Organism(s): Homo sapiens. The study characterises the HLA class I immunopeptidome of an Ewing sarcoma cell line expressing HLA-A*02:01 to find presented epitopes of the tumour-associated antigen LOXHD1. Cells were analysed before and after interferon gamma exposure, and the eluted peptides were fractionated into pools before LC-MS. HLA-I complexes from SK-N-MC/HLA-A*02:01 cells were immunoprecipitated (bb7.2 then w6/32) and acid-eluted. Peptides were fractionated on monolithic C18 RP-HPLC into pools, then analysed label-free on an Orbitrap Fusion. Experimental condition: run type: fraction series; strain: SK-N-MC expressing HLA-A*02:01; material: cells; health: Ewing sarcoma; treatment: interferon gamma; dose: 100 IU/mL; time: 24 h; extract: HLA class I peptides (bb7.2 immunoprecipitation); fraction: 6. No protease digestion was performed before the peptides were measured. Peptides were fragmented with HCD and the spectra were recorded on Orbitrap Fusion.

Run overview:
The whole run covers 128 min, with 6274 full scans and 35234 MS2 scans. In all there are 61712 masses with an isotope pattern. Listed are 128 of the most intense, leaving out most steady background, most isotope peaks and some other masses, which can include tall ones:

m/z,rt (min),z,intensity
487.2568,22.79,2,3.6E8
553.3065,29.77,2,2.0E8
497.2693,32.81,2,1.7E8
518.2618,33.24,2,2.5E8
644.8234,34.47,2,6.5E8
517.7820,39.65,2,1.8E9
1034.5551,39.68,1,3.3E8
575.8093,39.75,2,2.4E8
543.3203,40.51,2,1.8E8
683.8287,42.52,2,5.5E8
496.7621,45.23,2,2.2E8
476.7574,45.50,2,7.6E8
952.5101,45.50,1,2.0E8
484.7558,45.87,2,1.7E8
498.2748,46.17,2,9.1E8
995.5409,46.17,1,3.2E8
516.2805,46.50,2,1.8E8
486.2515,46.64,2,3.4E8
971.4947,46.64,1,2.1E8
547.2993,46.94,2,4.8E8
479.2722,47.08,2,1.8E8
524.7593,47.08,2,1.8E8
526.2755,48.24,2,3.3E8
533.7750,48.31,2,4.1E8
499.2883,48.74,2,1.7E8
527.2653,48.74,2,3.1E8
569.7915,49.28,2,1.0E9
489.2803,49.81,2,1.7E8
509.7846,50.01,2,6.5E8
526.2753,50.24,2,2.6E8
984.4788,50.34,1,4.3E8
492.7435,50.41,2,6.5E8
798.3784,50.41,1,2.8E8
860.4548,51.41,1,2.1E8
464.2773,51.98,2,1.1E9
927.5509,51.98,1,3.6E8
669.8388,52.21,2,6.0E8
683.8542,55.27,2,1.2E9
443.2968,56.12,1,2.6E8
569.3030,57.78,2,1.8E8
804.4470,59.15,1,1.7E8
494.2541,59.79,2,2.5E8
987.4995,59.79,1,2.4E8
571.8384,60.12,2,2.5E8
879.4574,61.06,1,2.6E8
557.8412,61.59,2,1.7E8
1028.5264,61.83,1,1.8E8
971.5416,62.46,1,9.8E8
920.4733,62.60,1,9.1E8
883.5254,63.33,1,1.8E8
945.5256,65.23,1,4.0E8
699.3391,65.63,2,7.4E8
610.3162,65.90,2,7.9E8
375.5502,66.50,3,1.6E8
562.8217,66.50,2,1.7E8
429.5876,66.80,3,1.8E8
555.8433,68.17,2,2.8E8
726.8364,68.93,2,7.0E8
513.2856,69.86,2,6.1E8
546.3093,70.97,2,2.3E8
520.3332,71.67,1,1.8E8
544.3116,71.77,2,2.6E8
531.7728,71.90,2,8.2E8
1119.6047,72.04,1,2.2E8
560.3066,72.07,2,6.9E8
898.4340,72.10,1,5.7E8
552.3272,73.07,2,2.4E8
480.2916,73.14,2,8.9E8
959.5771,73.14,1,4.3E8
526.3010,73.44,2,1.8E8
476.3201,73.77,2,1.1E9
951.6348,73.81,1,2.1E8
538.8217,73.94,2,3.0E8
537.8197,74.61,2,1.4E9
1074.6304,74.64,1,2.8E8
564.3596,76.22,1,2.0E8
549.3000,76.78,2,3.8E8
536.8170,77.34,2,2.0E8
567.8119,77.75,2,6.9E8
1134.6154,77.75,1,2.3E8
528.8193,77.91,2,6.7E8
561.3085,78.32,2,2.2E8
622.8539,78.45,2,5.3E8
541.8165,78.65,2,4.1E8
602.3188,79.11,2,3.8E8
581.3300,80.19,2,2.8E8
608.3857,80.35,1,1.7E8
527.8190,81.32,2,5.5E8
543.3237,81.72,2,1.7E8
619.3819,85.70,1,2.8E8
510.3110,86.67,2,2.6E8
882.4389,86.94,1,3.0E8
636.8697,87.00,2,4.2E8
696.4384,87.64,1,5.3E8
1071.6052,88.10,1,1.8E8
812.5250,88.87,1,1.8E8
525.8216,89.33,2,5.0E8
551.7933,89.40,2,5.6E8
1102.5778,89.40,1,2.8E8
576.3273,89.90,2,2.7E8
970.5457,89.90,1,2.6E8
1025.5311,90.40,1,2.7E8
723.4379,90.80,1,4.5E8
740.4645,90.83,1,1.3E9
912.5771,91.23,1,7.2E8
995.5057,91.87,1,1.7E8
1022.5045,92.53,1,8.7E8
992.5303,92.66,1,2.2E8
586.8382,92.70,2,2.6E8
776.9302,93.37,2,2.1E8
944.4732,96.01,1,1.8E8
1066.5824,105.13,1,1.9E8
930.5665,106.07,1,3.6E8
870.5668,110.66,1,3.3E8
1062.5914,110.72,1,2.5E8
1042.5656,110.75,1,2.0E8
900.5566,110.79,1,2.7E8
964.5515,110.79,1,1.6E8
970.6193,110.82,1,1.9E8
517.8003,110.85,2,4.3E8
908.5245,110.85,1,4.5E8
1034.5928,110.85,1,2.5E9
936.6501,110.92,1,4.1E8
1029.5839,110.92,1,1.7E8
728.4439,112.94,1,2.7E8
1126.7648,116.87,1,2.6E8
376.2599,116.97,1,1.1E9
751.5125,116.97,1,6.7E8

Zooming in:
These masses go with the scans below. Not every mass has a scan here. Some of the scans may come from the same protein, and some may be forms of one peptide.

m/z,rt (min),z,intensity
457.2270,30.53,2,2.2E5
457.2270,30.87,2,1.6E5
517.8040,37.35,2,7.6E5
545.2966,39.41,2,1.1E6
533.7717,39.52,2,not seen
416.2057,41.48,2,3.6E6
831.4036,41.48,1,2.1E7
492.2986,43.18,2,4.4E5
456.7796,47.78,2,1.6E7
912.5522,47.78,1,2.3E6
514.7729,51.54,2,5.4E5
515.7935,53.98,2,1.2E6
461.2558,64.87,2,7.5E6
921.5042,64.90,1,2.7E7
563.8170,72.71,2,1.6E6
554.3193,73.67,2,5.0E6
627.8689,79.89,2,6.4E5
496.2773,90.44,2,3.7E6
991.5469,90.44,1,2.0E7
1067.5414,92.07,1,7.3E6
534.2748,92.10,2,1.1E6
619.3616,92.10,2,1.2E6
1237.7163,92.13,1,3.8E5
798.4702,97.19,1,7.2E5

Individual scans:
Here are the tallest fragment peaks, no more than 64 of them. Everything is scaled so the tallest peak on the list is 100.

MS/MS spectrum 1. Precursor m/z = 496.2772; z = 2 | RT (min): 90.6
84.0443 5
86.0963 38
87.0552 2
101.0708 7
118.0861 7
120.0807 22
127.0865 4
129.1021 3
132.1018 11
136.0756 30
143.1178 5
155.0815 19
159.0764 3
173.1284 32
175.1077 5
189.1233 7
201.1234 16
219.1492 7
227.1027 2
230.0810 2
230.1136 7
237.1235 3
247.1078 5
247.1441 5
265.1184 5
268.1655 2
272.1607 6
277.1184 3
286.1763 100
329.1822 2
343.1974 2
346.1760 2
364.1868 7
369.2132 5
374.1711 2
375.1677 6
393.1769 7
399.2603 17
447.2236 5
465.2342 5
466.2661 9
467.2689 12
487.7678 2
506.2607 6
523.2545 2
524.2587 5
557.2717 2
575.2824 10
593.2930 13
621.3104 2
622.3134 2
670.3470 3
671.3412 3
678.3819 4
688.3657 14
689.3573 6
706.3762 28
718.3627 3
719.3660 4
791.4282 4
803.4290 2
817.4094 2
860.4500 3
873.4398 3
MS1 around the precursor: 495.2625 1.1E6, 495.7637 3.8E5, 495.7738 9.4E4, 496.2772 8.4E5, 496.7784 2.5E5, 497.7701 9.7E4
Best match: SLYTQIPGL
Confidence: near certain, 99%
Source protein: Lipase maturation factor 2 (LMF2, Q9BU23)
Interpreted peaks:
84.0443 5 Imm-Q-NH3
86.0963 38 Imm-L/I
87.0552 2 unknown
101.0708 7 Imm-Q
118.0861 7 unknown
120.0807 22 unknown
127.0865 4 internal PG-CO
129.1021 3 unknown
132.1018 11 y1+
136.0756 30 Imm-Y
143.1178 5 unknown
155.0815 19 internal PG
159.0764 3 unknown
173.1284 32 a2+
175.1077 5 unknown
189.1233 7 y2+
201.1234 16 b2+
219.1492 7 unknown
227.1027 2 unknown
230.0810 2 unknown
230.1136 7 internal TQ
237.1235 3 internal YT-CO
247.1078 5 internal YT-H2O
247.1441 5 unknown
265.1184 5 internal YT
268.1655 2 y3-H2O+
272.1607 6 unknown
277.1184 3 unknown
286.1763 100 y3+
329.1822 2 unknown
343.1974 2 internal TQI
346.1760 2 b3-H2O+
364.1868 7 b3+
369.2132 5 unknown
374.1711 2 unknown
375.1677 6 internal YTQ-H2O
393.1769 7 internal YTQ
399.2603 17 y4+
447.2236 5 b4-H2O+
465.2342 5 b4+
466.2661 9 unknown
467.2689 12 unknown
487.7678 2 p-NH3++
506.2607 6 internal LYTQ
523.2545 2 unknown
524.2587 5 unknown
557.2717 2 unknown
575.2824 10 b5-H2O+
593.2930 13 b5+
621.3104 2 unknown
622.3134 2 unknown
670.3470 3 unknown
671.3412 3 unknown
678.3819 4 a6+
688.3657 14 b6-H2O+
689.3573 6 unknown
706.3762 28 b6+
718.3627 3 unknown
719.3660 4 unknown
791.4282 4 y7+
803.4290 2 b7+
817.4094 2 unknown
860.4500 3 b8+
873.4398 3 unknown
Probably co-isolated: FVFEPPPGV, charge 2, m/z 494.76; its peaks: y1+ 118.0861, y2+ 175.1077, b2+ 247.1441, y3+ 272.1607, y4+ 369.2132, y5+ 466.2661, b4+ 523.2545

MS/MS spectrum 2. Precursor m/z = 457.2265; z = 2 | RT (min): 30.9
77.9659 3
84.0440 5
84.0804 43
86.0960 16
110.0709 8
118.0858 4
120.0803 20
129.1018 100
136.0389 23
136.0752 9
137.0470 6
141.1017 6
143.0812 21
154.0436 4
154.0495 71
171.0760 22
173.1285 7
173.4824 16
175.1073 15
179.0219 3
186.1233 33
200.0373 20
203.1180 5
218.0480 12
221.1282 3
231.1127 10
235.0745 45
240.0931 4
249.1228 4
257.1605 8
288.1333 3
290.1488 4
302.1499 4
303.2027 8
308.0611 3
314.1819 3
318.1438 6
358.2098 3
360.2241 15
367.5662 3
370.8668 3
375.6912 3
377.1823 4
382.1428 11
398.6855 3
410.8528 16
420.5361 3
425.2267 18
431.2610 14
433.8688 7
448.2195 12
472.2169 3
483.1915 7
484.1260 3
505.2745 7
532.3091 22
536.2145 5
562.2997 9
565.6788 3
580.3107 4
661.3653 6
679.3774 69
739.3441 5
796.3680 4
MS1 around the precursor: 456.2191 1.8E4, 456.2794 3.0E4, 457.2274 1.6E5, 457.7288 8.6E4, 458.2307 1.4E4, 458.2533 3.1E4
Best match: SM[Oxidation]FTAGKGV
Confidence: near certain, 99%
Source protein: C-myc promoter-binding protein (DENND4A, Q7Z401)
Interpreted peaks:
77.9659 3 unknown
84.0440 5 unknown
84.0804 43 Imm-K-NH3
86.0960 16 unknown
110.0709 8 unknown
118.0858 4 y1+
120.0803 20 Imm-F
129.1018 100 unknown
136.0389 23 unknown
136.0752 9 unknown
137.0470 6 unknown
141.1017 6 unknown
143.0812 21 unknown
154.0436 4 unknown
154.0495 71 unknown
171.0760 22 b2-CH4SO+
173.1285 7 unknown
173.4824 16 unknown
175.1073 15 y2+
179.0219 3 unknown
186.1233 33 unknown
200.0373 20 unknown
203.1180 5 unknown
218.0480 12 unknown
221.1282 3 unknown
231.1127 10 unknown
235.0745 45 b2+
240.0931 4 unknown
249.1228 4 unknown
257.1605 8 internal AGK
288.1333 3 unknown
290.1488 4 unknown
302.1499 4 unknown
303.2027 8 y3+
308.0611 3 unknown
314.1819 3 internal AGKG
318.1438 6 b3-CH4SO+
358.2098 3 internal TAGK
360.2241 15 y4+
367.5662 3 unknown
370.8668 3 unknown
375.6912 3 unknown
377.1823 4 internal FTAG
382.1428 11 b3+
398.6855 3 b8++
410.8528 16 unknown
420.5361 3 unknown
425.2267 18 p-CH4SO++
431.2610 14 y5+
433.8688 7 unknown
448.2195 12 p-H2O++
472.2169 3 unknown
483.1915 7 b4+
484.1260 3 unknown
505.2745 7 unknown
532.3091 22 y6+
536.2145 5 b5-H2O+
562.2997 9 unknown
565.6788 3 unknown
580.3107 4 unknown
661.3653 6 y7-H2O+
679.3774 69 y7+
739.3441 5 b7+
796.3680 4 b8+

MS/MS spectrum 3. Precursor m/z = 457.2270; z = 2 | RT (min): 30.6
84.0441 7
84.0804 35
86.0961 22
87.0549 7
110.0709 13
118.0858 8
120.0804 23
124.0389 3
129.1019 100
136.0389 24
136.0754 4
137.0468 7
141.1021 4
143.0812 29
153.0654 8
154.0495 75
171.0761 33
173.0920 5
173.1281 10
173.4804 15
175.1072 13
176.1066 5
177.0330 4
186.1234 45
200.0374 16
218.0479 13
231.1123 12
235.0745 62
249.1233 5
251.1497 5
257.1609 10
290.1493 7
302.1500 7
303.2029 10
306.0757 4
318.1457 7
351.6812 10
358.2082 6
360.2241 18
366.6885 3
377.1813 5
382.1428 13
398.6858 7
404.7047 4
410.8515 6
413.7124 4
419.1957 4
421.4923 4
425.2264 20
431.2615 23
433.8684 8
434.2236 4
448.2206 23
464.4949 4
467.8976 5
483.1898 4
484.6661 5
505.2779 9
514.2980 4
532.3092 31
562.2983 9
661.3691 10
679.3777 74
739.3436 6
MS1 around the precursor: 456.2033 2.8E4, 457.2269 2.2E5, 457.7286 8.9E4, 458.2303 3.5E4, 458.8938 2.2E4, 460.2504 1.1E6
The same precursor as scan 2 and at about the same time. Shared peaks include that scan's b8++, y1+, y2+, y3+, y4+, y5+, y6+ and y7+.
Best match: SM[Oxidation]FTAGKGV
Confidence: near certain, 99%
Source protein: C-myc promoter-binding protein (DENND4A, Q7Z401)
Interpreted peaks:
84.0441 7 unknown
84.0804 35 Imm-K-NH3
86.0961 22 unknown
87.0549 7 unknown
110.0709 13 unknown
118.0858 8 y1+
120.0804 23 Imm-F
124.0389 3 unknown
129.1019 100 unknown
136.0389 24 unknown
136.0754 4 unknown
137.0468 7 unknown
141.1021 4 unknown
143.0812 29 unknown
153.0654 8 unknown
154.0495 75 unknown
171.0761 33 b2-CH4SO+
173.0920 5 unknown
173.1281 10 unknown
173.4804 15 unknown
175.1072 13 y2+
176.1066 5 unknown
177.0330 4 unknown
186.1234 45 unknown
200.0374 16 unknown
218.0479 13 unknown
231.1123 12 unknown
235.0745 62 b2+
249.1233 5 unknown
251.1497 5 unknown
257.1609 10 internal AGK
290.1493 7 unknown
302.1500 7 unknown
303.2029 10 y3+
306.0757 4 unknown
318.1457 7 b3-CH4SO+
351.6812 10 unknown
358.2082 6 internal TAGK
360.2241 18 y4+
366.6885 3 unknown
377.1813 5 internal FTAG
382.1428 13 b3+
398.6858 7 b8++
404.7047 4 y8-H2O++
410.8515 6 unknown
413.7124 4 y8++
419.1957 4 unknown
421.4923 4 unknown
425.2264 20 p-CH4SO++
431.2615 23 y5+
433.8684 8 unknown
434.2236 4 unknown
448.2206 23 p-H2O++
464.4949 4 unknown
467.8976 5 unknown
483.1898 4 b4+
484.6661 5 unknown
505.2779 9 unknown
514.2980 4 y6-H2O+
532.3092 31 y6+
562.2983 9 unknown
661.3691 10 y7-H2O+
679.3777 74 y7+
739.3436 6 b7+

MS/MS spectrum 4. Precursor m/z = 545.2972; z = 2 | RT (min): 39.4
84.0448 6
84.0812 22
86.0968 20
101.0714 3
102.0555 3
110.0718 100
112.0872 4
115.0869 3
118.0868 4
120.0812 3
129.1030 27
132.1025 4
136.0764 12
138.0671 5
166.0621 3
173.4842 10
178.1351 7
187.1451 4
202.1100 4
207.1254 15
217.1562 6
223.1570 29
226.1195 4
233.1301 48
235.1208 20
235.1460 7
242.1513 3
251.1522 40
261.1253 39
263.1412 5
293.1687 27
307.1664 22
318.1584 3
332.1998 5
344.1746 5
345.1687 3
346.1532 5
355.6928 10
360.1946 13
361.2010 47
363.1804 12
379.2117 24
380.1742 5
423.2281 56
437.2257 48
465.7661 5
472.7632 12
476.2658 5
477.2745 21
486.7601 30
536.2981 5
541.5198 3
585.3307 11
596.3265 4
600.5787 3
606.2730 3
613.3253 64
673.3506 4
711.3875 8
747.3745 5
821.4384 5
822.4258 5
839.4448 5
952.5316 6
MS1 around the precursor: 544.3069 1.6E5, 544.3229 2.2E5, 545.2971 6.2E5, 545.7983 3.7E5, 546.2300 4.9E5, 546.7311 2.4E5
Best match: HLQPHPYVV
Confidence: near certain, 99%
Source protein: Protein fantom (RPGRIP1L, Q68CZ1)
Interpreted peaks:
84.0448 6 Imm-Q-NH3
84.0812 22 unknown
86.0968 20 Imm-L/I
101.0714 3 Imm-Q
102.0555 3 unknown
110.0718 100 Imm-H
112.0872 4 unknown
115.0869 3 unknown
118.0868 4 y1+
120.0812 3 unknown
129.1030 27 unknown
132.1025 4 unknown
136.0764 12 Imm-Y
138.0671 5 unknown
166.0621 3 unknown
173.4842 10 unknown
178.1351 7 unknown
187.1451 4 unknown
202.1100 4 unknown
207.1254 15 internal PH-CO
217.1562 6 y2+
223.1570 29 a2+
226.1195 4 internal QP
233.1301 48 internal PY-CO
235.1208 20 internal PH
235.1460 7 internal YV-CO
242.1513 3 internal LQ
251.1522 40 b2+
261.1253 39 internal PY
263.1412 5 internal YV
293.1687 27 unknown
307.1664 22 b5++
318.1584 3 unknown
332.1998 5 unknown
344.1746 5 unknown
345.1687 3 unknown
346.1532 5 unknown
355.6928 10 b6++
360.1946 13 internal PYV
361.2010 47 b3-H2O+
363.1804 12 internal QPH
379.2117 24 b3+
380.1742 5 unknown
423.2281 56 unknown
437.2257 48 b7++
465.7661 5 unknown
472.7632 12 unknown
476.2658 5 b4+
477.2745 21 y4+
486.7601 30 b8++
536.2981 5 p-H2O++
541.5198 3 unknown
585.3307 11 a5+
596.3265 4 unknown
600.5787 3 unknown
606.2730 3 unknown
613.3253 64 b5+
673.3506 4 unknown
711.3875 8 y6+
747.3745 5 unknown
821.4384 5 unknown
822.4258 5 y7-NH3+
839.4448 5 y7+
952.5316 6 y8+

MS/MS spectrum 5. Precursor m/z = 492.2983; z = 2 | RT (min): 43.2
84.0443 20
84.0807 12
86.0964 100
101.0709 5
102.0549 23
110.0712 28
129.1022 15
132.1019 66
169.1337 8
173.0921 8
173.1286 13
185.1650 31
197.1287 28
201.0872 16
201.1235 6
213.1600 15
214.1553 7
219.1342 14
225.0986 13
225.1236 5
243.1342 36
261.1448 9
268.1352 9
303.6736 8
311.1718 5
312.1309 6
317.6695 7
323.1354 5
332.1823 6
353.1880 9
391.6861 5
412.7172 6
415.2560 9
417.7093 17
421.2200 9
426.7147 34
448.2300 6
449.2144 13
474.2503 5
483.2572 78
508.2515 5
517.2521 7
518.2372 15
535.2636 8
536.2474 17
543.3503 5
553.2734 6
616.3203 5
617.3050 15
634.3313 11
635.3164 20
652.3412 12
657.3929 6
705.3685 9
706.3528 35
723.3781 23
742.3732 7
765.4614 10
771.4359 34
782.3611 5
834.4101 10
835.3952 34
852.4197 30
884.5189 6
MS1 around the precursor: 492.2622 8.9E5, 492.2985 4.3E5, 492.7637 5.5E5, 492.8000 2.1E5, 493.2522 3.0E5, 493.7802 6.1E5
Best match: VLNNKPVSL
Confidence: near certain, 99%
Source protein: Lysine-specific histone demethylase 1A (KDM1A, O60341)
Interpreted peaks:
84.0443 20 unknown
84.0807 12 Imm-K-NH3
86.0964 100 Imm-L/I
101.0709 5 unknown
102.0549 23 unknown
110.0712 28 unknown
129.1022 15 unknown
132.1019 66 y1+
169.1337 8 unknown
173.0921 8 unknown
173.1286 13 unknown
185.1650 31 a2+
197.1287 28 unknown
201.0872 16 unknown
201.1235 6 y2-H2O+
213.1600 15 b2+
214.1553 7 unknown
219.1342 14 y2+
225.0986 13 unknown
225.1236 5 unknown
243.1342 36 unknown
261.1448 9 unknown
268.1352 9 unknown
303.6736 8 unknown
311.1718 5 unknown
312.1309 6 unknown
317.6695 7 unknown
323.1354 5 unknown
332.1823 6 unknown
353.1880 9 unknown
391.6861 5 unknown
412.7172 6 unknown
415.2560 9 y4+
417.7093 17 unknown
421.2200 9 unknown
426.7147 34 unknown
448.2300 6 unknown
449.2144 13 unknown
474.2503 5 unknown
483.2572 78 unknown
508.2515 5 unknown
517.2521 7 unknown
518.2372 15 unknown
535.2636 8 unknown
536.2474 17 unknown
543.3503 5 y5+
553.2734 6 unknown
616.3203 5 unknown
617.3050 15 unknown
634.3313 11 unknown
635.3164 20 unknown
652.3412 12 unknown
657.3929 6 y6+
705.3685 9 unknown
706.3528 35 unknown
723.3781 23 unknown
742.3732 7 unknown
765.4614 10 b7+
771.4359 34 y7+
782.3611 5 unknown
834.4101 10 unknown
835.3952 34 unknown
852.4197 30 unknown
884.5189 6 y8+

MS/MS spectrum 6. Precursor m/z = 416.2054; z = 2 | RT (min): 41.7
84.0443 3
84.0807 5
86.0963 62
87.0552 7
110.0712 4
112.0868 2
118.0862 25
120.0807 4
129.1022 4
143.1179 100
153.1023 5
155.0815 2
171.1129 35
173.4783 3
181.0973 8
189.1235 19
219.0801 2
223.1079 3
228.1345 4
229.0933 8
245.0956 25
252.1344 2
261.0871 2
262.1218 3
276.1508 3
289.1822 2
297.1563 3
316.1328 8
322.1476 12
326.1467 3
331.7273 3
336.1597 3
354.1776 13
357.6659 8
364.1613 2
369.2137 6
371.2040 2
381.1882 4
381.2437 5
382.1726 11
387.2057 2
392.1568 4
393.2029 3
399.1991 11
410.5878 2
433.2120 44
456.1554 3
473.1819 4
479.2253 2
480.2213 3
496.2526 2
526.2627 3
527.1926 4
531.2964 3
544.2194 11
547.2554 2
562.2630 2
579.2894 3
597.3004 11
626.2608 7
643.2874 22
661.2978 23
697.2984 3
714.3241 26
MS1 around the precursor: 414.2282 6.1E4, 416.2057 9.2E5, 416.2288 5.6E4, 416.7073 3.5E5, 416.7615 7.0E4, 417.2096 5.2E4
Best match: GLGGNPM[Oxidation]AV
Confidence: near certain, 99%
Source protein: Lysine-specific histone demethylase 1A (KDM1A, O60341)
Interpreted peaks:
84.0443 3 unknown
84.0807 5 unknown
86.0963 62 Imm-L/I
87.0552 7 Imm-N
110.0712 4 unknown
112.0868 2 unknown
118.0862 25 y1+
120.0807 4 unknown
129.1022 4 unknown
143.1179 100 a2+
153.1023 5 b2-H2O+
155.0815 2 unknown
171.1129 35 b2+
173.4783 3 unknown
181.0973 8 unknown
189.1235 19 y2+
219.0801 2 internal M[Oxidation]A
223.1079 3 unknown
228.1345 4 b3+
229.0933 8 internal GGN
245.0956 25 internal PM[Oxidation]
252.1344 2 unknown
261.0871 2 unknown
262.1218 3 unknown
276.1508 3 unknown
289.1822 2 unknown
297.1563 3 unknown
316.1328 8 internal PM[Oxidation]A
322.1476 12 unknown
326.1467 3 internal GGNP
331.7273 3 unknown
336.1597 3 y3+
354.1776 13 unknown
357.6659 8 unknown
364.1613 2 unknown
369.2137 6 y4-CH4SO+
371.2040 2 a5+
381.1882 4 b5-H2O+
381.2437 5 unknown
382.1726 11 b5-NH3+
387.2057 2 unknown
392.1568 4 unknown
393.2029 3 unknown
399.1991 11 b5+
410.5878 2 unknown
433.2120 44 y4+
456.1554 3 unknown
473.1819 4 unknown
479.2253 2 b6-NH3+
480.2213 3 unknown
496.2526 2 b6+
526.2627 3 unknown
527.1926 4 unknown
531.2964 3 unknown
544.2194 11 unknown
547.2554 2 y5+
562.2630 2 unknown
579.2894 3 b7-CH4SO+
597.3004 11 y7-CH4SO+
626.2608 7 b7-NH3+
643.2874 22 b7+
661.2978 23 y7+
697.2984 3 b8-NH3+
714.3241 26 b8+

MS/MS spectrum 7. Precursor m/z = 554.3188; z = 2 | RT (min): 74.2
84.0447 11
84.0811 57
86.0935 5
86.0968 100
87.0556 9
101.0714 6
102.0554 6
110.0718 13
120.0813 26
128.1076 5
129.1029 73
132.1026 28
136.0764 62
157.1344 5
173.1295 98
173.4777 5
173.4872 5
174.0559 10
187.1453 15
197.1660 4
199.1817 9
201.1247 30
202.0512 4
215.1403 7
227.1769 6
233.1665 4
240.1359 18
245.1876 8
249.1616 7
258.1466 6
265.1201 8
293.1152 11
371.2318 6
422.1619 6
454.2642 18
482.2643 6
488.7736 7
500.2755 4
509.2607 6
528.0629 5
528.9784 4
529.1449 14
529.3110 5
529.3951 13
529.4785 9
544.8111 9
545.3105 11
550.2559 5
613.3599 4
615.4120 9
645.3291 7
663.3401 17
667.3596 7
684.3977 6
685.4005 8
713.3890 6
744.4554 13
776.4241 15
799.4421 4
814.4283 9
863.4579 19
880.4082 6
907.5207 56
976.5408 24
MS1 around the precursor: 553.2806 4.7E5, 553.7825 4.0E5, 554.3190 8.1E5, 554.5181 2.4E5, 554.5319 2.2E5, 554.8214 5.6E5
Best match: SIYEEKLLL
Confidence: near certain, 99%
Source protein: Cysteine-rich protein 2-binding protein (KAT14, Q9H8E8)
Interpreted peaks:
84.0447 11 Imm-E-H2O
84.0811 57 Imm-K-NH3
86.0935 5 unknown
86.0968 100 Imm-L/I
87.0556 9 unknown
101.0714 6 unknown
102.0554 6 Imm-E
110.0718 13 unknown
120.0813 26 unknown
128.1076 5 unknown
129.1029 73 unknown
132.1026 28 y1+
136.0764 62 Imm-Y
157.1344 5 unknown
173.1295 98 a2+
173.4777 5 unknown
173.4872 5 unknown
174.0559 10 unknown
187.1453 15 unknown
197.1660 4 unknown
199.1817 9 unknown
201.1247 30 b2+
202.0512 4 unknown
215.1403 7 unknown
227.1769 6 y2-H2O+
233.1665 4 unknown
240.1359 18 internal EK-H2O
245.1876 8 y2+
249.1616 7 unknown
258.1466 6 internal EK
265.1201 8 internal YE-CO
293.1152 11 internal YE
371.2318 6 internal EKL
422.1619 6 internal YEE
454.2642 18 y7++
482.2643 6 unknown
488.7736 7 b8++
500.2755 4 internal EEKL
509.2607 6 unknown
528.0629 5 unknown
528.9784 4 unknown
529.1449 14 unknown
529.3110 5 unknown
529.3951 13 unknown
529.4785 9 unknown
544.8111 9 unknown
545.3105 11 unknown
550.2559 5 internal YEEK
613.3599 4 unknown
615.4120 9 y5+
645.3291 7 unknown
663.3401 17 unknown
667.3596 7 unknown
684.3977 6 unknown
685.4005 8 unknown
713.3890 6 unknown
744.4554 13 y6+
776.4241 15 unknown
799.4421 4 unknown
814.4283 9 unknown
863.4579 19 b7+
880.4082 6 unknown
907.5207 56 y7+
976.5408 24 b8+

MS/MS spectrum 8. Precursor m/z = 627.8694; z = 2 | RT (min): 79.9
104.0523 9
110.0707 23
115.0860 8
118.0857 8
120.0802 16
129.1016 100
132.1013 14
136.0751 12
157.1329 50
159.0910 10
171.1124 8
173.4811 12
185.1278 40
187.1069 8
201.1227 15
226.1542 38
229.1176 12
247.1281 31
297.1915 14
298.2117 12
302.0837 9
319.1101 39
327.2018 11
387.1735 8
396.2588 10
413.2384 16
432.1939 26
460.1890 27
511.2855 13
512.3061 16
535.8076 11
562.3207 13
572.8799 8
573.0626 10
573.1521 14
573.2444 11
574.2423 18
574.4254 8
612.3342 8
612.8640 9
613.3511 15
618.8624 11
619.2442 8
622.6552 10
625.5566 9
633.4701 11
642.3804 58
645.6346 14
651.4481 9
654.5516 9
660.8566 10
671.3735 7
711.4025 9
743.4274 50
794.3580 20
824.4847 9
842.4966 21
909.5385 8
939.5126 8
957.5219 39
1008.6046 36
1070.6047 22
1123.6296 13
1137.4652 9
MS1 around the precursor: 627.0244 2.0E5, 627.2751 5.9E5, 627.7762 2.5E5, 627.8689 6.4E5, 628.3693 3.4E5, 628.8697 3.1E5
Best match: ALLDVTPKAVDL
Confidence: near certain, 99%
Source protein: Tight junction protein 2 (TJP2, Q9UDY2)
Interpreted peaks:
104.0523 9 unknown
110.0707 23 unknown
115.0860 8 unknown
118.0857 8 unknown
120.0802 16 unknown
129.1016 100 unknown
132.1013 14 y1+
136.0751 12 unknown
157.1329 50 a2+
159.0910 10 unknown
171.1124 8 internal AV
173.4811 12 unknown
185.1278 40 b2+
187.1069 8 unknown
201.1227 15 internal VT
226.1542 38 internal PK
229.1176 12 y2-H2O+
247.1281 31 y2+
297.1915 14 internal PKA
298.2117 12 b3+
302.0837 9 unknown
319.1101 39 unknown
327.2018 11 internal TPK
387.1735 8 unknown
396.2588 10 internal PKAV
413.2384 16 b4+
432.1939 26 unknown
460.1890 27 unknown
511.2855 13 internal PKAVD
512.3061 16 b5+
535.8076 11 y10++
562.3207 13 b11++
572.8799 8 unknown
573.0626 10 unknown
573.1521 14 unknown
573.2444 11 unknown
574.2423 18 unknown
574.4254 8 unknown
612.3342 8 unknown
612.8640 9 unknown
613.3511 15 b6+
618.8624 11 p-H2O++
619.2442 8 unknown
622.6552 10 unknown
625.5566 9 unknown
633.4701 11 unknown
642.3804 58 y6+
645.6346 14 unknown
651.4481 9 unknown
654.5516 9 unknown
660.8566 10 unknown
671.3735 7 unknown
711.4025 9 unknown
743.4274 50 y7+
794.3580 20 unknown
824.4847 9 y8-H2O+
842.4966 21 y8+
909.5385 8 b9+
939.5126 8 y9-H2O+
957.5219 39 y9+
1008.6046 36 b10+
1070.6047 22 y10+
1123.6296 13 b11+
1137.4652 9 unknown

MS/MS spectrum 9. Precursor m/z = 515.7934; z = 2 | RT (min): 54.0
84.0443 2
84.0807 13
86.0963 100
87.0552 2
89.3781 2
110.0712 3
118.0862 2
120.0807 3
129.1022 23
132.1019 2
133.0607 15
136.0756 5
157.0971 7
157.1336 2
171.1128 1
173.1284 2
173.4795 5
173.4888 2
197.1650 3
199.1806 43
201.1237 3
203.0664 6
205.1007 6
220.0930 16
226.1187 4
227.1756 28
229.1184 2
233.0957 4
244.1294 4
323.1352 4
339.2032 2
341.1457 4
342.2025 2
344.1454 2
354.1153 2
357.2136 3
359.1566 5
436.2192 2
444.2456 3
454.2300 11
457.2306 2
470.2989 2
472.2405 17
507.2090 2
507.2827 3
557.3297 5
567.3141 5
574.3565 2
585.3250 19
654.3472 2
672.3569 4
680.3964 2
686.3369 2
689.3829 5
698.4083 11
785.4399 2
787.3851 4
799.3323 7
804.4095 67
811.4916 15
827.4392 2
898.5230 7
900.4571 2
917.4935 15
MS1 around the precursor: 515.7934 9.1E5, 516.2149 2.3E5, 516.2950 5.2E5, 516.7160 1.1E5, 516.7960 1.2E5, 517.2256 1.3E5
Best match: ILDDKLISN
Confidence: near certain, 99%
Source protein: Double-strand-break repair protein rad21 homolog (RAD21, O60216)
Interpreted peaks:
84.0443 2 unknown
84.0807 13 Imm-K-NH3
86.0963 100 Imm-L/I
87.0552 2 Imm-N
89.3781 2 unknown
110.0712 3 unknown
118.0862 2 unknown
120.0807 3 unknown
129.1022 23 unknown
132.1019 2 unknown
133.0607 15 y1+
136.0756 5 unknown
157.0971 7 unknown
157.1336 2 unknown
171.1128 1 unknown
173.1284 2 internal IS-CO
173.4795 5 unknown
173.4888 2 unknown
197.1650 3 unknown
199.1806 43 a2+
201.1237 3 internal IS
203.0664 6 y2-NH3+
205.1007 6 unknown
220.0930 16 y2+
226.1187 4 unknown
227.1756 28 b2+
229.1184 2 internal LD
233.0957 4 unknown
244.1294 4 internal DK
323.1352 4 unknown
339.2032 2 unknown
341.1457 4 unknown
342.2025 2 b3+
344.1454 2 internal LDD
354.1153 2 unknown
357.2136 3 internal DKL
359.1566 5 internal DDK
436.2192 2 unknown
444.2456 3 unknown
454.2300 11 unknown
457.2306 2 b4+
470.2989 2 internal DKLI
472.2405 17 internal LDDK
507.2090 2 unknown
507.2827 3 p-NH3++
557.3297 5 y5-NH3+
567.3141 5 b5-H2O+
574.3565 2 y5+
585.3250 19 b5+
654.3472 2 unknown
672.3569 4 y6-NH3+
680.3964 2 b6-H2O+
686.3369 2 unknown
689.3829 5 y6+
698.4083 11 b6+
785.4399 2 unknown
787.3851 4 y7-NH3+
799.3323 7 unknown
804.4095 67 y7+
811.4916 15 b7+
827.4392 2 unknown
898.5230 7 b8+
900.4571 2 unknown
917.4935 15 y8+

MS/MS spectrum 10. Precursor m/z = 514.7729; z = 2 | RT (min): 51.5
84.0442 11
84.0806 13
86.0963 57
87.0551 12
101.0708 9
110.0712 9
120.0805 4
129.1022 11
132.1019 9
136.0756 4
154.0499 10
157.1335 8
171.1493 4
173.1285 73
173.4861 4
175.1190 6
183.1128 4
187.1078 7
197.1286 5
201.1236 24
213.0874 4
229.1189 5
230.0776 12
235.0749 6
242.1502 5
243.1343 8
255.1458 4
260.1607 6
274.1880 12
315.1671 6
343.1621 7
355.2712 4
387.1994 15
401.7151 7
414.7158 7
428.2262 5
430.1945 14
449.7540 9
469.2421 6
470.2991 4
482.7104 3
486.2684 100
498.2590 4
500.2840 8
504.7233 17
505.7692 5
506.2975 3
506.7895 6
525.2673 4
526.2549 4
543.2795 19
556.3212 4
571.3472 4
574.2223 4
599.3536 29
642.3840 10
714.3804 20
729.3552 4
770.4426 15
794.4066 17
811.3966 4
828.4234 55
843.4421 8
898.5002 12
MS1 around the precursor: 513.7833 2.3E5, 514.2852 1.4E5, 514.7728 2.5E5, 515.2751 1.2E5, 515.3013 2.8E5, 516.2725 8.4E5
Best match: SLNDIPDRV
Confidence: near certain, 99%
Source protein: Prominin-1 (PROM1, O43490)
Interpreted peaks:
84.0442 11 unknown
84.0806 13 unknown
86.0963 57 Imm-L/I
87.0551 12 Imm-N
101.0708 9 unknown
110.0712 9 unknown
120.0805 4 unknown
129.1022 11 unknown
132.1019 9 unknown
136.0756 4 unknown
154.0499 10 unknown
157.1335 8 unknown
171.1493 4 unknown
173.1285 73 a2+
173.4861 4 unknown
175.1190 6 unknown
183.1128 4 b2-H2O+
187.1078 7 unknown
197.1286 5 unknown
201.1236 24 b2+
213.0874 4 internal PD
229.1189 5 internal DI
230.0776 12 internal ND
235.0749 6 unknown
242.1502 5 unknown
243.1343 8 unknown
255.1458 4 unknown
260.1607 6 unknown
274.1880 12 y2+
315.1671 6 b3+
343.1621 7 internal LND
355.2712 4 unknown
387.1994 15 unknown
401.7151 7 unknown
414.7158 7 y7++
428.2262 5 unknown
430.1945 14 b4+
449.7540 9 unknown
469.2421 6 y4-NH3+
470.2991 4 unknown
482.7104 3 unknown
486.2684 100 y4+
498.2590 4 unknown
500.2840 8 unknown
504.7233 17 unknown
505.7692 5 p-H2O++
506.2975 3 unknown
506.7895 6 unknown
525.2673 4 b5-H2O+
526.2549 4 b5-NH3+
543.2795 19 b5+
556.3212 4 unknown
571.3472 4 unknown
574.2223 4 unknown
599.3536 29 y5+
642.3840 10 unknown
714.3804 20 y6+
729.3552 4 unknown
770.4426 15 unknown
794.4066 17 unknown
811.3966 4 y7-NH3+
828.4234 55 y7+
843.4421 8 unknown
898.5002 12 unknown

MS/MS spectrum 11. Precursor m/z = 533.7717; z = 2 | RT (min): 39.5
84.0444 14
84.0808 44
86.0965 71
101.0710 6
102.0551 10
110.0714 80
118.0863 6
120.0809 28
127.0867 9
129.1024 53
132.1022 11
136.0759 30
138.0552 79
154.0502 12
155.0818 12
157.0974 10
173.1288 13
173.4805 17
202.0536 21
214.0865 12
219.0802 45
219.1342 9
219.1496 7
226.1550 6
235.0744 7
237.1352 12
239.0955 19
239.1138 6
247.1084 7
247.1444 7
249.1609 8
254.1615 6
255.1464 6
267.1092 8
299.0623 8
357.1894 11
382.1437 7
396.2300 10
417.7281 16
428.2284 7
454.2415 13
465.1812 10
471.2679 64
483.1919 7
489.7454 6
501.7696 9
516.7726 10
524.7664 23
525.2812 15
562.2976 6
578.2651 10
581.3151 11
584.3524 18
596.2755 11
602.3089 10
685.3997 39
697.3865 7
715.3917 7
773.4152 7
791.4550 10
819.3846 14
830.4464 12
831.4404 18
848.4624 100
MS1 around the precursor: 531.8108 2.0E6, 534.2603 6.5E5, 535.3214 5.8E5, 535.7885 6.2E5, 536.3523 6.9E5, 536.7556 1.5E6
Best match: AM[Oxidation]YTLPRQA
Confidence: near certain, 99%
Source protein: Lysine-specific histone demethylase 1A (KDM1A, O60341)
Interpreted peaks:
84.0444 14 Imm-Q-NH3
84.0808 44 unknown
86.0965 71 Imm-L/I
101.0710 6 Imm-Q
102.0551 10 unknown
110.0714 80 unknown
118.0863 6 unknown
120.0809 28 unknown
127.0867 9 unknown
129.1024 53 unknown
132.1022 11 unknown
136.0759 30 Imm-Y
138.0552 79 unknown
154.0502 12 unknown
155.0818 12 b2-CH4SO+
157.0974 10 unknown
173.1288 13 unknown
173.4805 17 unknown
202.0536 21 unknown
214.0865 12 unknown
219.0802 45 b2+
219.1342 9 unknown
219.1496 7 unknown
226.1550 6 unknown
235.0744 7 unknown
237.1352 12 unknown
239.0955 19 unknown
239.1138 6 unknown
247.1084 7 unknown
247.1444 7 unknown
249.1609 8 unknown
254.1615 6 internal PR
255.1464 6 unknown
267.1092 8 unknown
299.0623 8 unknown
357.1894 11 y3-NH3+
382.1437 7 b3+
396.2300 10 unknown
417.7281 16 unknown
428.2284 7 unknown
454.2415 13 y4-NH3+
465.1812 10 b4-H2O+
471.2679 64 y4+
483.1919 7 b4+
489.7454 6 y8-NH3++
501.7696 9 p-CH4SO++
516.7726 10 unknown
524.7664 23 p-H2O++
525.2812 15 unknown
562.2976 6 unknown
578.2651 10 b5-H2O+
581.3151 11 unknown
584.3524 18 y5+
596.2755 11 b5+
602.3089 10 unknown
685.3997 39 y6+
697.3865 7 unknown
715.3917 7 unknown
773.4152 7 unknown
791.4550 10 unknown
819.3846 14 unknown
830.4464 12 y7-H2O+
831.4404 18 y7-NH3+
848.4624 100 y7+

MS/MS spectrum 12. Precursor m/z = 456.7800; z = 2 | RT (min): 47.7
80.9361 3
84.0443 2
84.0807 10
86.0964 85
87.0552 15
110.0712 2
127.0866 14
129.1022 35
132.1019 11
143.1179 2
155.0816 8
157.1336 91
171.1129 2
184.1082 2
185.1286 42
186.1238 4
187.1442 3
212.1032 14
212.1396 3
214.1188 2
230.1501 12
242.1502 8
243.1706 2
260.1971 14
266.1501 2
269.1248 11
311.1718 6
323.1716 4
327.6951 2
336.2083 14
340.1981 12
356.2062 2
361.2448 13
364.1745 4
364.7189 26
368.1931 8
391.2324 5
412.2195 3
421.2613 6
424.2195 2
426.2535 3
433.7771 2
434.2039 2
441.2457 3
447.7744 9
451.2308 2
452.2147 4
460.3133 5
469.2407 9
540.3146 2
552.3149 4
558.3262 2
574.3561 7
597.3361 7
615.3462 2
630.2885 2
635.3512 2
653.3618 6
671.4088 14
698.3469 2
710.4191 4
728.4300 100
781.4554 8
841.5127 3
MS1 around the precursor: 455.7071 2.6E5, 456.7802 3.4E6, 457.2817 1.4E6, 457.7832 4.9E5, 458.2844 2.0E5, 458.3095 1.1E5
Best match: ALGPNVTKI
Confidence: near certain, 99%
Source protein: Zinc finger CCCH domain-containing protein 15 (ZC3H15, Q8WU90)
Interpreted peaks:
80.9361 3 unknown
84.0443 2 unknown
84.0807 10 Imm-K-NH3
86.0964 85 Imm-L/I
87.0552 15 Imm-N
110.0712 2 unknown
127.0866 14 internal GP-CO
129.1022 35 unknown
132.1019 11 y1+
143.1179 2 internal LG-CO
155.0816 8 internal GP
157.1336 91 a2+
171.1129 2 internal LG
184.1082 2 internal PN-CO
185.1286 42 b2+
186.1238 4 internal NV-CO
187.1442 3 unknown
212.1032 14 internal PN
212.1396 3 internal TK-H2O
214.1188 2 internal NV
230.1501 12 internal TK
242.1502 8 b3+
243.1706 2 y2-NH3+
260.1971 14 y2+
266.1501 2 unknown
269.1248 11 internal GPN
311.1718 6 internal PNV
323.1716 4 unknown
327.6951 2 y6-NH3++
336.2083 14 y6++
340.1981 12 unknown
356.2062 2 y7-NH3++
361.2448 13 y3+
364.1745 4 unknown
364.7189 26 y7++
368.1931 8 internal GPNV
391.2324 5 b8++
412.2195 3 internal PNVT
421.2613 6 y8++
424.2195 2 unknown
426.2535 3 unknown
433.7771 2 unknown
434.2039 2 unknown
441.2457 3 unknown
447.7744 9 p-H2O++
451.2308 2 unknown
452.2147 4 unknown
460.3133 5 y4+
469.2407 9 unknown
540.3146 2 internal PNVTK
552.3149 4 b6+
558.3262 2 unknown
574.3561 7 y5+
597.3361 7 unknown
615.3462 2 unknown
630.2885 2 unknown
635.3512 2 b7-H2O+
653.3618 6 b7+
671.4088 14 y6+
698.3469 2 unknown
710.4191 4 y7-H2O+
728.4300 100 y7+
781.4554 8 b8+
841.5127 3 y8+

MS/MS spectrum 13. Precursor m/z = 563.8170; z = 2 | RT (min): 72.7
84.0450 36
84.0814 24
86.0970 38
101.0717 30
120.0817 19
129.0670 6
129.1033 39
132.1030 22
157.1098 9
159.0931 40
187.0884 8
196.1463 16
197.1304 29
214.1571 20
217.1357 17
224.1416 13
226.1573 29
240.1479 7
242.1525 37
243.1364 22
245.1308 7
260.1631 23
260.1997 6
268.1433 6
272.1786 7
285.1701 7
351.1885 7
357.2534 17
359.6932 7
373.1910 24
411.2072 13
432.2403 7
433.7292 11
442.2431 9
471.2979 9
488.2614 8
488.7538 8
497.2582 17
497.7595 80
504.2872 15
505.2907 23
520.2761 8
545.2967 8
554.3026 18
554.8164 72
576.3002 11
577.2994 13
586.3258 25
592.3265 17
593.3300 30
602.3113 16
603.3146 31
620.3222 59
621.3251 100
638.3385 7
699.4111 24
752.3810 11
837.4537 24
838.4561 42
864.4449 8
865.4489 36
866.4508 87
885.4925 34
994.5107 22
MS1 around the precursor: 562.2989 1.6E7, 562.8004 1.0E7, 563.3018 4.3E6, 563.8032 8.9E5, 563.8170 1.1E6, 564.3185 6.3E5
Best match: QLWLDNPKI
Confidence: near certain, 99%
Source protein: Lysine-specific histone demethylase 1A (KDM1A, O60341)
Interpreted peaks:
84.0450 36 Imm-Q-NH3
84.0814 24 Imm-K-NH3
86.0970 38 Imm-L/I
101.0717 30 a1+
120.0817 19 unknown
129.0670 6 unknown
129.1033 39 unknown
132.1030 22 y1+
157.1098 9 unknown
159.0931 40 Imm-W
187.0884 8 unknown
196.1463 16 unknown
197.1304 29 unknown
214.1571 20 a2+
217.1357 17 unknown
224.1416 13 b2-H2O+
226.1573 29 unknown
240.1479 7 unknown
242.1525 37 b2+
243.1364 22 unknown
245.1308 7 unknown
260.1631 23 unknown
260.1997 6 y2+
268.1433 6 unknown
272.1786 7 unknown
285.1701 7 unknown
351.1885 7 unknown
357.2534 17 y3+
359.6932 7 unknown
373.1910 24 unknown
411.2072 13 b3-NH3+
432.2403 7 unknown
433.7292 11 unknown
442.2431 9 unknown
471.2979 9 y4+
488.2614 8 unknown
488.7538 8 unknown
497.2582 17 unknown
497.7595 80 unknown
504.2872 15 unknown
505.2907 23 unknown
520.2761 8 unknown
545.2967 8 unknown
554.3026 18 unknown
554.8164 72 p-H2O++
576.3002 11 unknown
577.2994 13 unknown
586.3258 25 y5+
592.3265 17 unknown
593.3300 30 unknown
602.3113 16 unknown
603.3146 31 unknown
620.3222 59 unknown
621.3251 100 unknown
638.3385 7 b5-H2O+
699.4111 24 y6+
752.3810 11 b6-H2O+
837.4537 24 unknown
838.4561 42 unknown
864.4449 8 unknown
865.4489 36 unknown
866.4508 87 unknown
885.4925 34 y7+
994.5107 22 unknown
Probably co-isolated: RQFSTPFQL, charge 2, m/z 562.30; its peaks: y2+ 260.1631, b2+ 285.1701, b3+ 432.2403, y4+ 504.2872, b5+ 620.3222, b7+ 864.4449

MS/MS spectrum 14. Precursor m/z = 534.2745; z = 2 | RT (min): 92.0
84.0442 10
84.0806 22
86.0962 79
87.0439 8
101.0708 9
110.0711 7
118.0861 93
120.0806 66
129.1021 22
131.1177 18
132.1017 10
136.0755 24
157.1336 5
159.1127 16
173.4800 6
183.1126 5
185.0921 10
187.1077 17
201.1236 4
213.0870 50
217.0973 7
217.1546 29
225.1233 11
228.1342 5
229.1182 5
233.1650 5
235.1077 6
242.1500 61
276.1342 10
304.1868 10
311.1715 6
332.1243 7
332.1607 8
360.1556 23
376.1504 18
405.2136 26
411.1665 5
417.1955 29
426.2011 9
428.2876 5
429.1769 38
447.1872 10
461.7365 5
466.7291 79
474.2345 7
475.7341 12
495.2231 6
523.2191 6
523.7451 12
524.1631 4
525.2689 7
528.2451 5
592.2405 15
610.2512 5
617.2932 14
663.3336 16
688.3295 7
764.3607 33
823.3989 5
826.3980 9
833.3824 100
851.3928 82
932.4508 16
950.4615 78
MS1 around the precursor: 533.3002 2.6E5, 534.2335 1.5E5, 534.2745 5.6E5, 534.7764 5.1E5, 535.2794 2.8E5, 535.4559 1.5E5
Best match: LQYPDFSVV
Confidence: near certain, 99%
Source protein: Cysteine-rich protein 2-binding protein (KAT14, Q9H8E8)
Interpreted peaks:
84.0442 10 Imm-Q-NH3
84.0806 22 unknown
86.0962 79 Imm-L/I
87.0439 8 unknown
101.0708 9 Imm-Q
110.0711 7 unknown
118.0861 93 y1+
120.0806 66 Imm-F
129.1021 22 unknown
131.1177 18 unknown
132.1017 10 unknown
136.0755 24 Imm-Y
157.1336 5 unknown
159.1127 16 internal SV-CO
173.4800 6 unknown
183.1126 5 unknown
185.0921 10 internal PD-CO
187.1077 17 internal SV
201.1236 4 unknown
213.0870 50 internal PD
217.0973 7 internal FS-H2O
217.1546 29 y2+
225.1233 11 b2-NH3+
228.1342 5 unknown
229.1182 5 unknown
233.1650 5 unknown
235.1077 6 internal FS
242.1500 61 b2+
276.1342 10 unknown
304.1868 10 y3+
311.1715 6 unknown
332.1243 7 unknown
332.1607 8 unknown
360.1556 23 internal PDF
376.1504 18 internal YPD
405.2136 26 b3+
411.1665 5 unknown
417.1955 29 unknown
426.2011 9 unknown
428.2876 5 unknown
429.1769 38 unknown
447.1872 10 internal PDFS
461.7365 5 unknown
466.7291 79 unknown
474.2345 7 unknown
475.7341 12 unknown
495.2231 6 unknown
523.2191 6 internal YPDF
523.7451 12 unknown
524.1631 4 unknown
525.2689 7 p-H2O++
528.2451 5 unknown
592.2405 15 unknown
610.2512 5 unknown
617.2932 14 b5+
663.3336 16 y6+
688.3295 7 unknown
764.3607 33 b6+
823.3989 5 a7+
826.3980 9 y7+
833.3824 100 b7-H2O+
851.3928 82 b7+
932.4508 16 b8-H2O+
950.4615 78 b8+

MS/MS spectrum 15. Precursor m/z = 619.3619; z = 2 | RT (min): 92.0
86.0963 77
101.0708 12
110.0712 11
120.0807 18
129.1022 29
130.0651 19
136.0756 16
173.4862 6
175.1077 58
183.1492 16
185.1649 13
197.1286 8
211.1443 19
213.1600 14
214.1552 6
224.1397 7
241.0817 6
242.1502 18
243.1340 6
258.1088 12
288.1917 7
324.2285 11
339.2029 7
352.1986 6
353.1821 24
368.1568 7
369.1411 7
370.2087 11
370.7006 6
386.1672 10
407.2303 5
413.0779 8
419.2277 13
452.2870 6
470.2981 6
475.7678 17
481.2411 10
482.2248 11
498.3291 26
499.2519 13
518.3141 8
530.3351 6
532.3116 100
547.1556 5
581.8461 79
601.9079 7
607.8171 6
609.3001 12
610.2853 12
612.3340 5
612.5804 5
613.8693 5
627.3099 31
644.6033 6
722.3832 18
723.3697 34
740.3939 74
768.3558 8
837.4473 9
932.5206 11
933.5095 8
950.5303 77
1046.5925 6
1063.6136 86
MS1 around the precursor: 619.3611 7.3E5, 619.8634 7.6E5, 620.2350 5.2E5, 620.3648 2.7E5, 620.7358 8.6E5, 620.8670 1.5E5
Best match: QLQEQLPLIVG
Confidence: near certain, 99%
Source protein: Ephrin type-B receptor 3 (EPHB3, P54753)
Interpreted peaks:
86.0963 77 Imm-L/I
101.0708 12 a1+
110.0712 11 unknown
120.0807 18 unknown
129.1022 29 unknown
130.0651 19 unknown
136.0756 16 unknown
173.4862 6 unknown
175.1077 58 y2+
183.1492 16 internal LP-CO
185.1649 13 internal IV-CO
197.1286 8 unknown
211.1443 19 internal LP
213.1600 14 internal IV
214.1552 6 a2+
224.1397 7 b2-H2O+
241.0817 6 unknown
242.1502 18 b2+
243.1340 6 unknown
258.1088 12 internal QE
288.1917 7 y3+
324.2285 11 internal LPL
339.2029 7 internal QLP
352.1986 6 b3-H2O+
353.1821 24 b3-NH3+
368.1568 7 internal QEQ-H2O
369.1411 7 unknown
370.2087 11 b3+
370.7006 6 unknown
386.1672 10 internal QEQ
407.2303 5 unknown
413.0779 8 unknown
419.2277 13 unknown
452.2870 6 internal QLPL
470.2981 6 unknown
475.7678 17 unknown
481.2411 10 b4-H2O+
482.2248 11 b4-NH3+
498.3291 26 y5+
499.2519 13 b4+
518.3141 8 unknown
530.3351 6 unknown
532.3116 100 unknown
547.1556 5 unknown
581.8461 79 unknown
601.9079 7 unknown
607.8171 6 unknown
609.3001 12 b5-H2O+
610.2853 12 b5-NH3+
612.3340 5 unknown
612.5804 5 unknown
613.8693 5 unknown
627.3099 31 b5+
644.6033 6 unknown
722.3832 18 b6-H2O+
723.3697 34 b6-NH3+
740.3939 74 b6+
768.3558 8 unknown
837.4473 9 b7+
932.5206 11 b8-H2O+
933.5095 8 b8-NH3+
950.5303 77 b8+
1046.5925 6 b9-NH3+
1063.6136 86 b9+

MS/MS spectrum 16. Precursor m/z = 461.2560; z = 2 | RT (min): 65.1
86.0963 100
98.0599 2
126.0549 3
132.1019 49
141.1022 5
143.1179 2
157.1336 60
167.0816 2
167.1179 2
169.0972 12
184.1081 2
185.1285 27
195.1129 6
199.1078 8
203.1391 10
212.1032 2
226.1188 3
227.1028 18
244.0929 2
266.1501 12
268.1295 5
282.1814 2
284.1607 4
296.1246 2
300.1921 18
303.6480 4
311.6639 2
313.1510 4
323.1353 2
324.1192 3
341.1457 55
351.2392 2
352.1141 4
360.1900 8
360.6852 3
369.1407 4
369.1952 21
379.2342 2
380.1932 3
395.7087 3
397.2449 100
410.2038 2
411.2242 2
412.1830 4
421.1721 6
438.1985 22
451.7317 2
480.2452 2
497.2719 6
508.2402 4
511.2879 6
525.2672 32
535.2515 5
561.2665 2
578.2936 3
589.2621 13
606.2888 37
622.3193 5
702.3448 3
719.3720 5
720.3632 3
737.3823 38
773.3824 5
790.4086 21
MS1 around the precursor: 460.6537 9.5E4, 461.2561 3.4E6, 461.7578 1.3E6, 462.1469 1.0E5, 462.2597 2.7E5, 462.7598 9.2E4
Best match: ALPENPPAI
Confidence: near certain, 99%
Source protein: ATP synthase peripheral stalk subunit d, mitochondrial (ATP5PD, O75947)
Interpreted peaks:
86.0963 100 Imm-L/I
98.0599 2 unknown
126.0549 3 unknown
132.1019 49 y1+
141.1022 5 internal PA-CO
143.1179 2 unknown
157.1336 60 a2+
167.0816 2 unknown
167.1179 2 b2-H2O+
169.0972 12 internal PA
184.1081 2 internal NP-CO
185.1285 27 b2+
195.1129 6 internal PP
199.1078 8 internal PE-CO
203.1391 10 y2+
212.1032 2 internal NP
226.1188 3 unknown
227.1028 18 internal PE
244.0929 2 internal EN
266.1501 12 internal PPA
268.1295 5 unknown
282.1814 2 b3+
284.1607 4 unknown
296.1246 2 unknown
300.1921 18 y3+
303.6480 4 unknown
311.6639 2 unknown
313.1510 4 unknown
323.1353 2 internal PEN-H2O
324.1192 3 unknown
341.1457 55 internal PEN
351.2392 2 unknown
352.1141 4 unknown
360.1900 8 unknown
360.6852 3 unknown
369.1407 4 unknown
369.1952 21 unknown
379.2342 2 y4-H2O+
380.1932 3 internal NPPA
395.7087 3 unknown
397.2449 100 y4+
410.2038 2 unknown
411.2242 2 b4+
412.1830 4 unknown
421.1721 6 unknown
438.1985 22 internal PENP
451.7317 2 unknown
480.2452 2 unknown
497.2719 6 a5+
508.2402 4 b5-NH3+
511.2879 6 y5+
525.2672 32 b5+
535.2515 5 internal PENPP
561.2665 2 unknown
578.2936 3 unknown
589.2621 13 unknown
606.2888 37 internal PENPPA
622.3193 5 b6+
702.3448 3 b7-NH3+
719.3720 5 b7+
720.3632 3 y7-NH3+
737.3823 38 y7+
773.3824 5 b8-NH3+
790.4086 21 b8+

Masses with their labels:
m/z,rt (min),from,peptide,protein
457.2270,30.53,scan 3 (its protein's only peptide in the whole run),SM[Oxidation]FTAGKGV,DENND4A (rests on one peptide)
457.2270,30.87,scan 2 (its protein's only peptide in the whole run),SM[Oxidation]FTAGKGV,DENND4A (rests on one peptide)
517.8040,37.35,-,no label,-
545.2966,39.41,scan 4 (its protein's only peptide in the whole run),HLQPHPYVV,RPGRIP1L (rests on one peptide)
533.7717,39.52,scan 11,AM[Oxidation]YTLPRQA,KDM1A
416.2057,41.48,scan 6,GLGGNPM[Oxidation]AV,KDM1A
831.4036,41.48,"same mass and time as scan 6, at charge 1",GLGGNPM[Oxidation]AV,KDM1A
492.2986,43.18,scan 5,VLNNKPVSL,KDM1A
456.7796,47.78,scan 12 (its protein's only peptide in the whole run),ALGPNVTKI,ZC3H15 (rests on one peptide)
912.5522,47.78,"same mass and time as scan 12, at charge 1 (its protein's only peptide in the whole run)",ALGPNVTKI,ZC3H15 (rests on one peptide)
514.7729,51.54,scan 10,SLNDIPDRV,PROM1
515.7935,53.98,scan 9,ILDDKLISN,RAD21
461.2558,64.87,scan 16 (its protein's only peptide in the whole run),ALPENPPAI,ATP5PD (rests on one peptide)
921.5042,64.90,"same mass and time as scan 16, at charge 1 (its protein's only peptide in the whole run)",ALPENPPAI,ATP5PD (rests on one peptide)
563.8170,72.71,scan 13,QLWLDNPKI,KDM1A
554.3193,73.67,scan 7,SIYEEKLLL,KAT14
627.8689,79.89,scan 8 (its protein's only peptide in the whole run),ALLDVTPKAVDL,TJP2 (rests on one peptide)
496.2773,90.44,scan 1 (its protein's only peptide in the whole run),SLYTQIPGL,LMF2 (rests on one peptide)
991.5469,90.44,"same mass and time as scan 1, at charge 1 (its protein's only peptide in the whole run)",SLYTQIPGL,LMF2 (rests on one peptide)
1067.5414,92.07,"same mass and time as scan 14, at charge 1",LQYPDFSVV,KAT14
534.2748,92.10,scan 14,LQYPDFSVV,KAT14
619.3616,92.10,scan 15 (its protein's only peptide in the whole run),QLQEQLPLIVG,EPHB3 (rests on one peptide)
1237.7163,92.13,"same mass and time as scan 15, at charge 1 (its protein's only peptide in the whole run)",QLQEQLPLIVG,EPHB3 (rests on one peptide)
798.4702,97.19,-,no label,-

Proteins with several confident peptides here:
- Scans 5, 6, 11 and 13: 4 peptides of Lysine-specific histone demethylase 1A (KDM1A, O60341). These scans cover residues 219-227, 336-344, 400-408 and 832-840 of its 852 residues.
- Scans 7 and 14: 2 peptides of Cysteine-rich protein 2-binding protein (KAT14, Q9H8E8). These scans cover residues 464-472 and 669-677 of its 782 residues.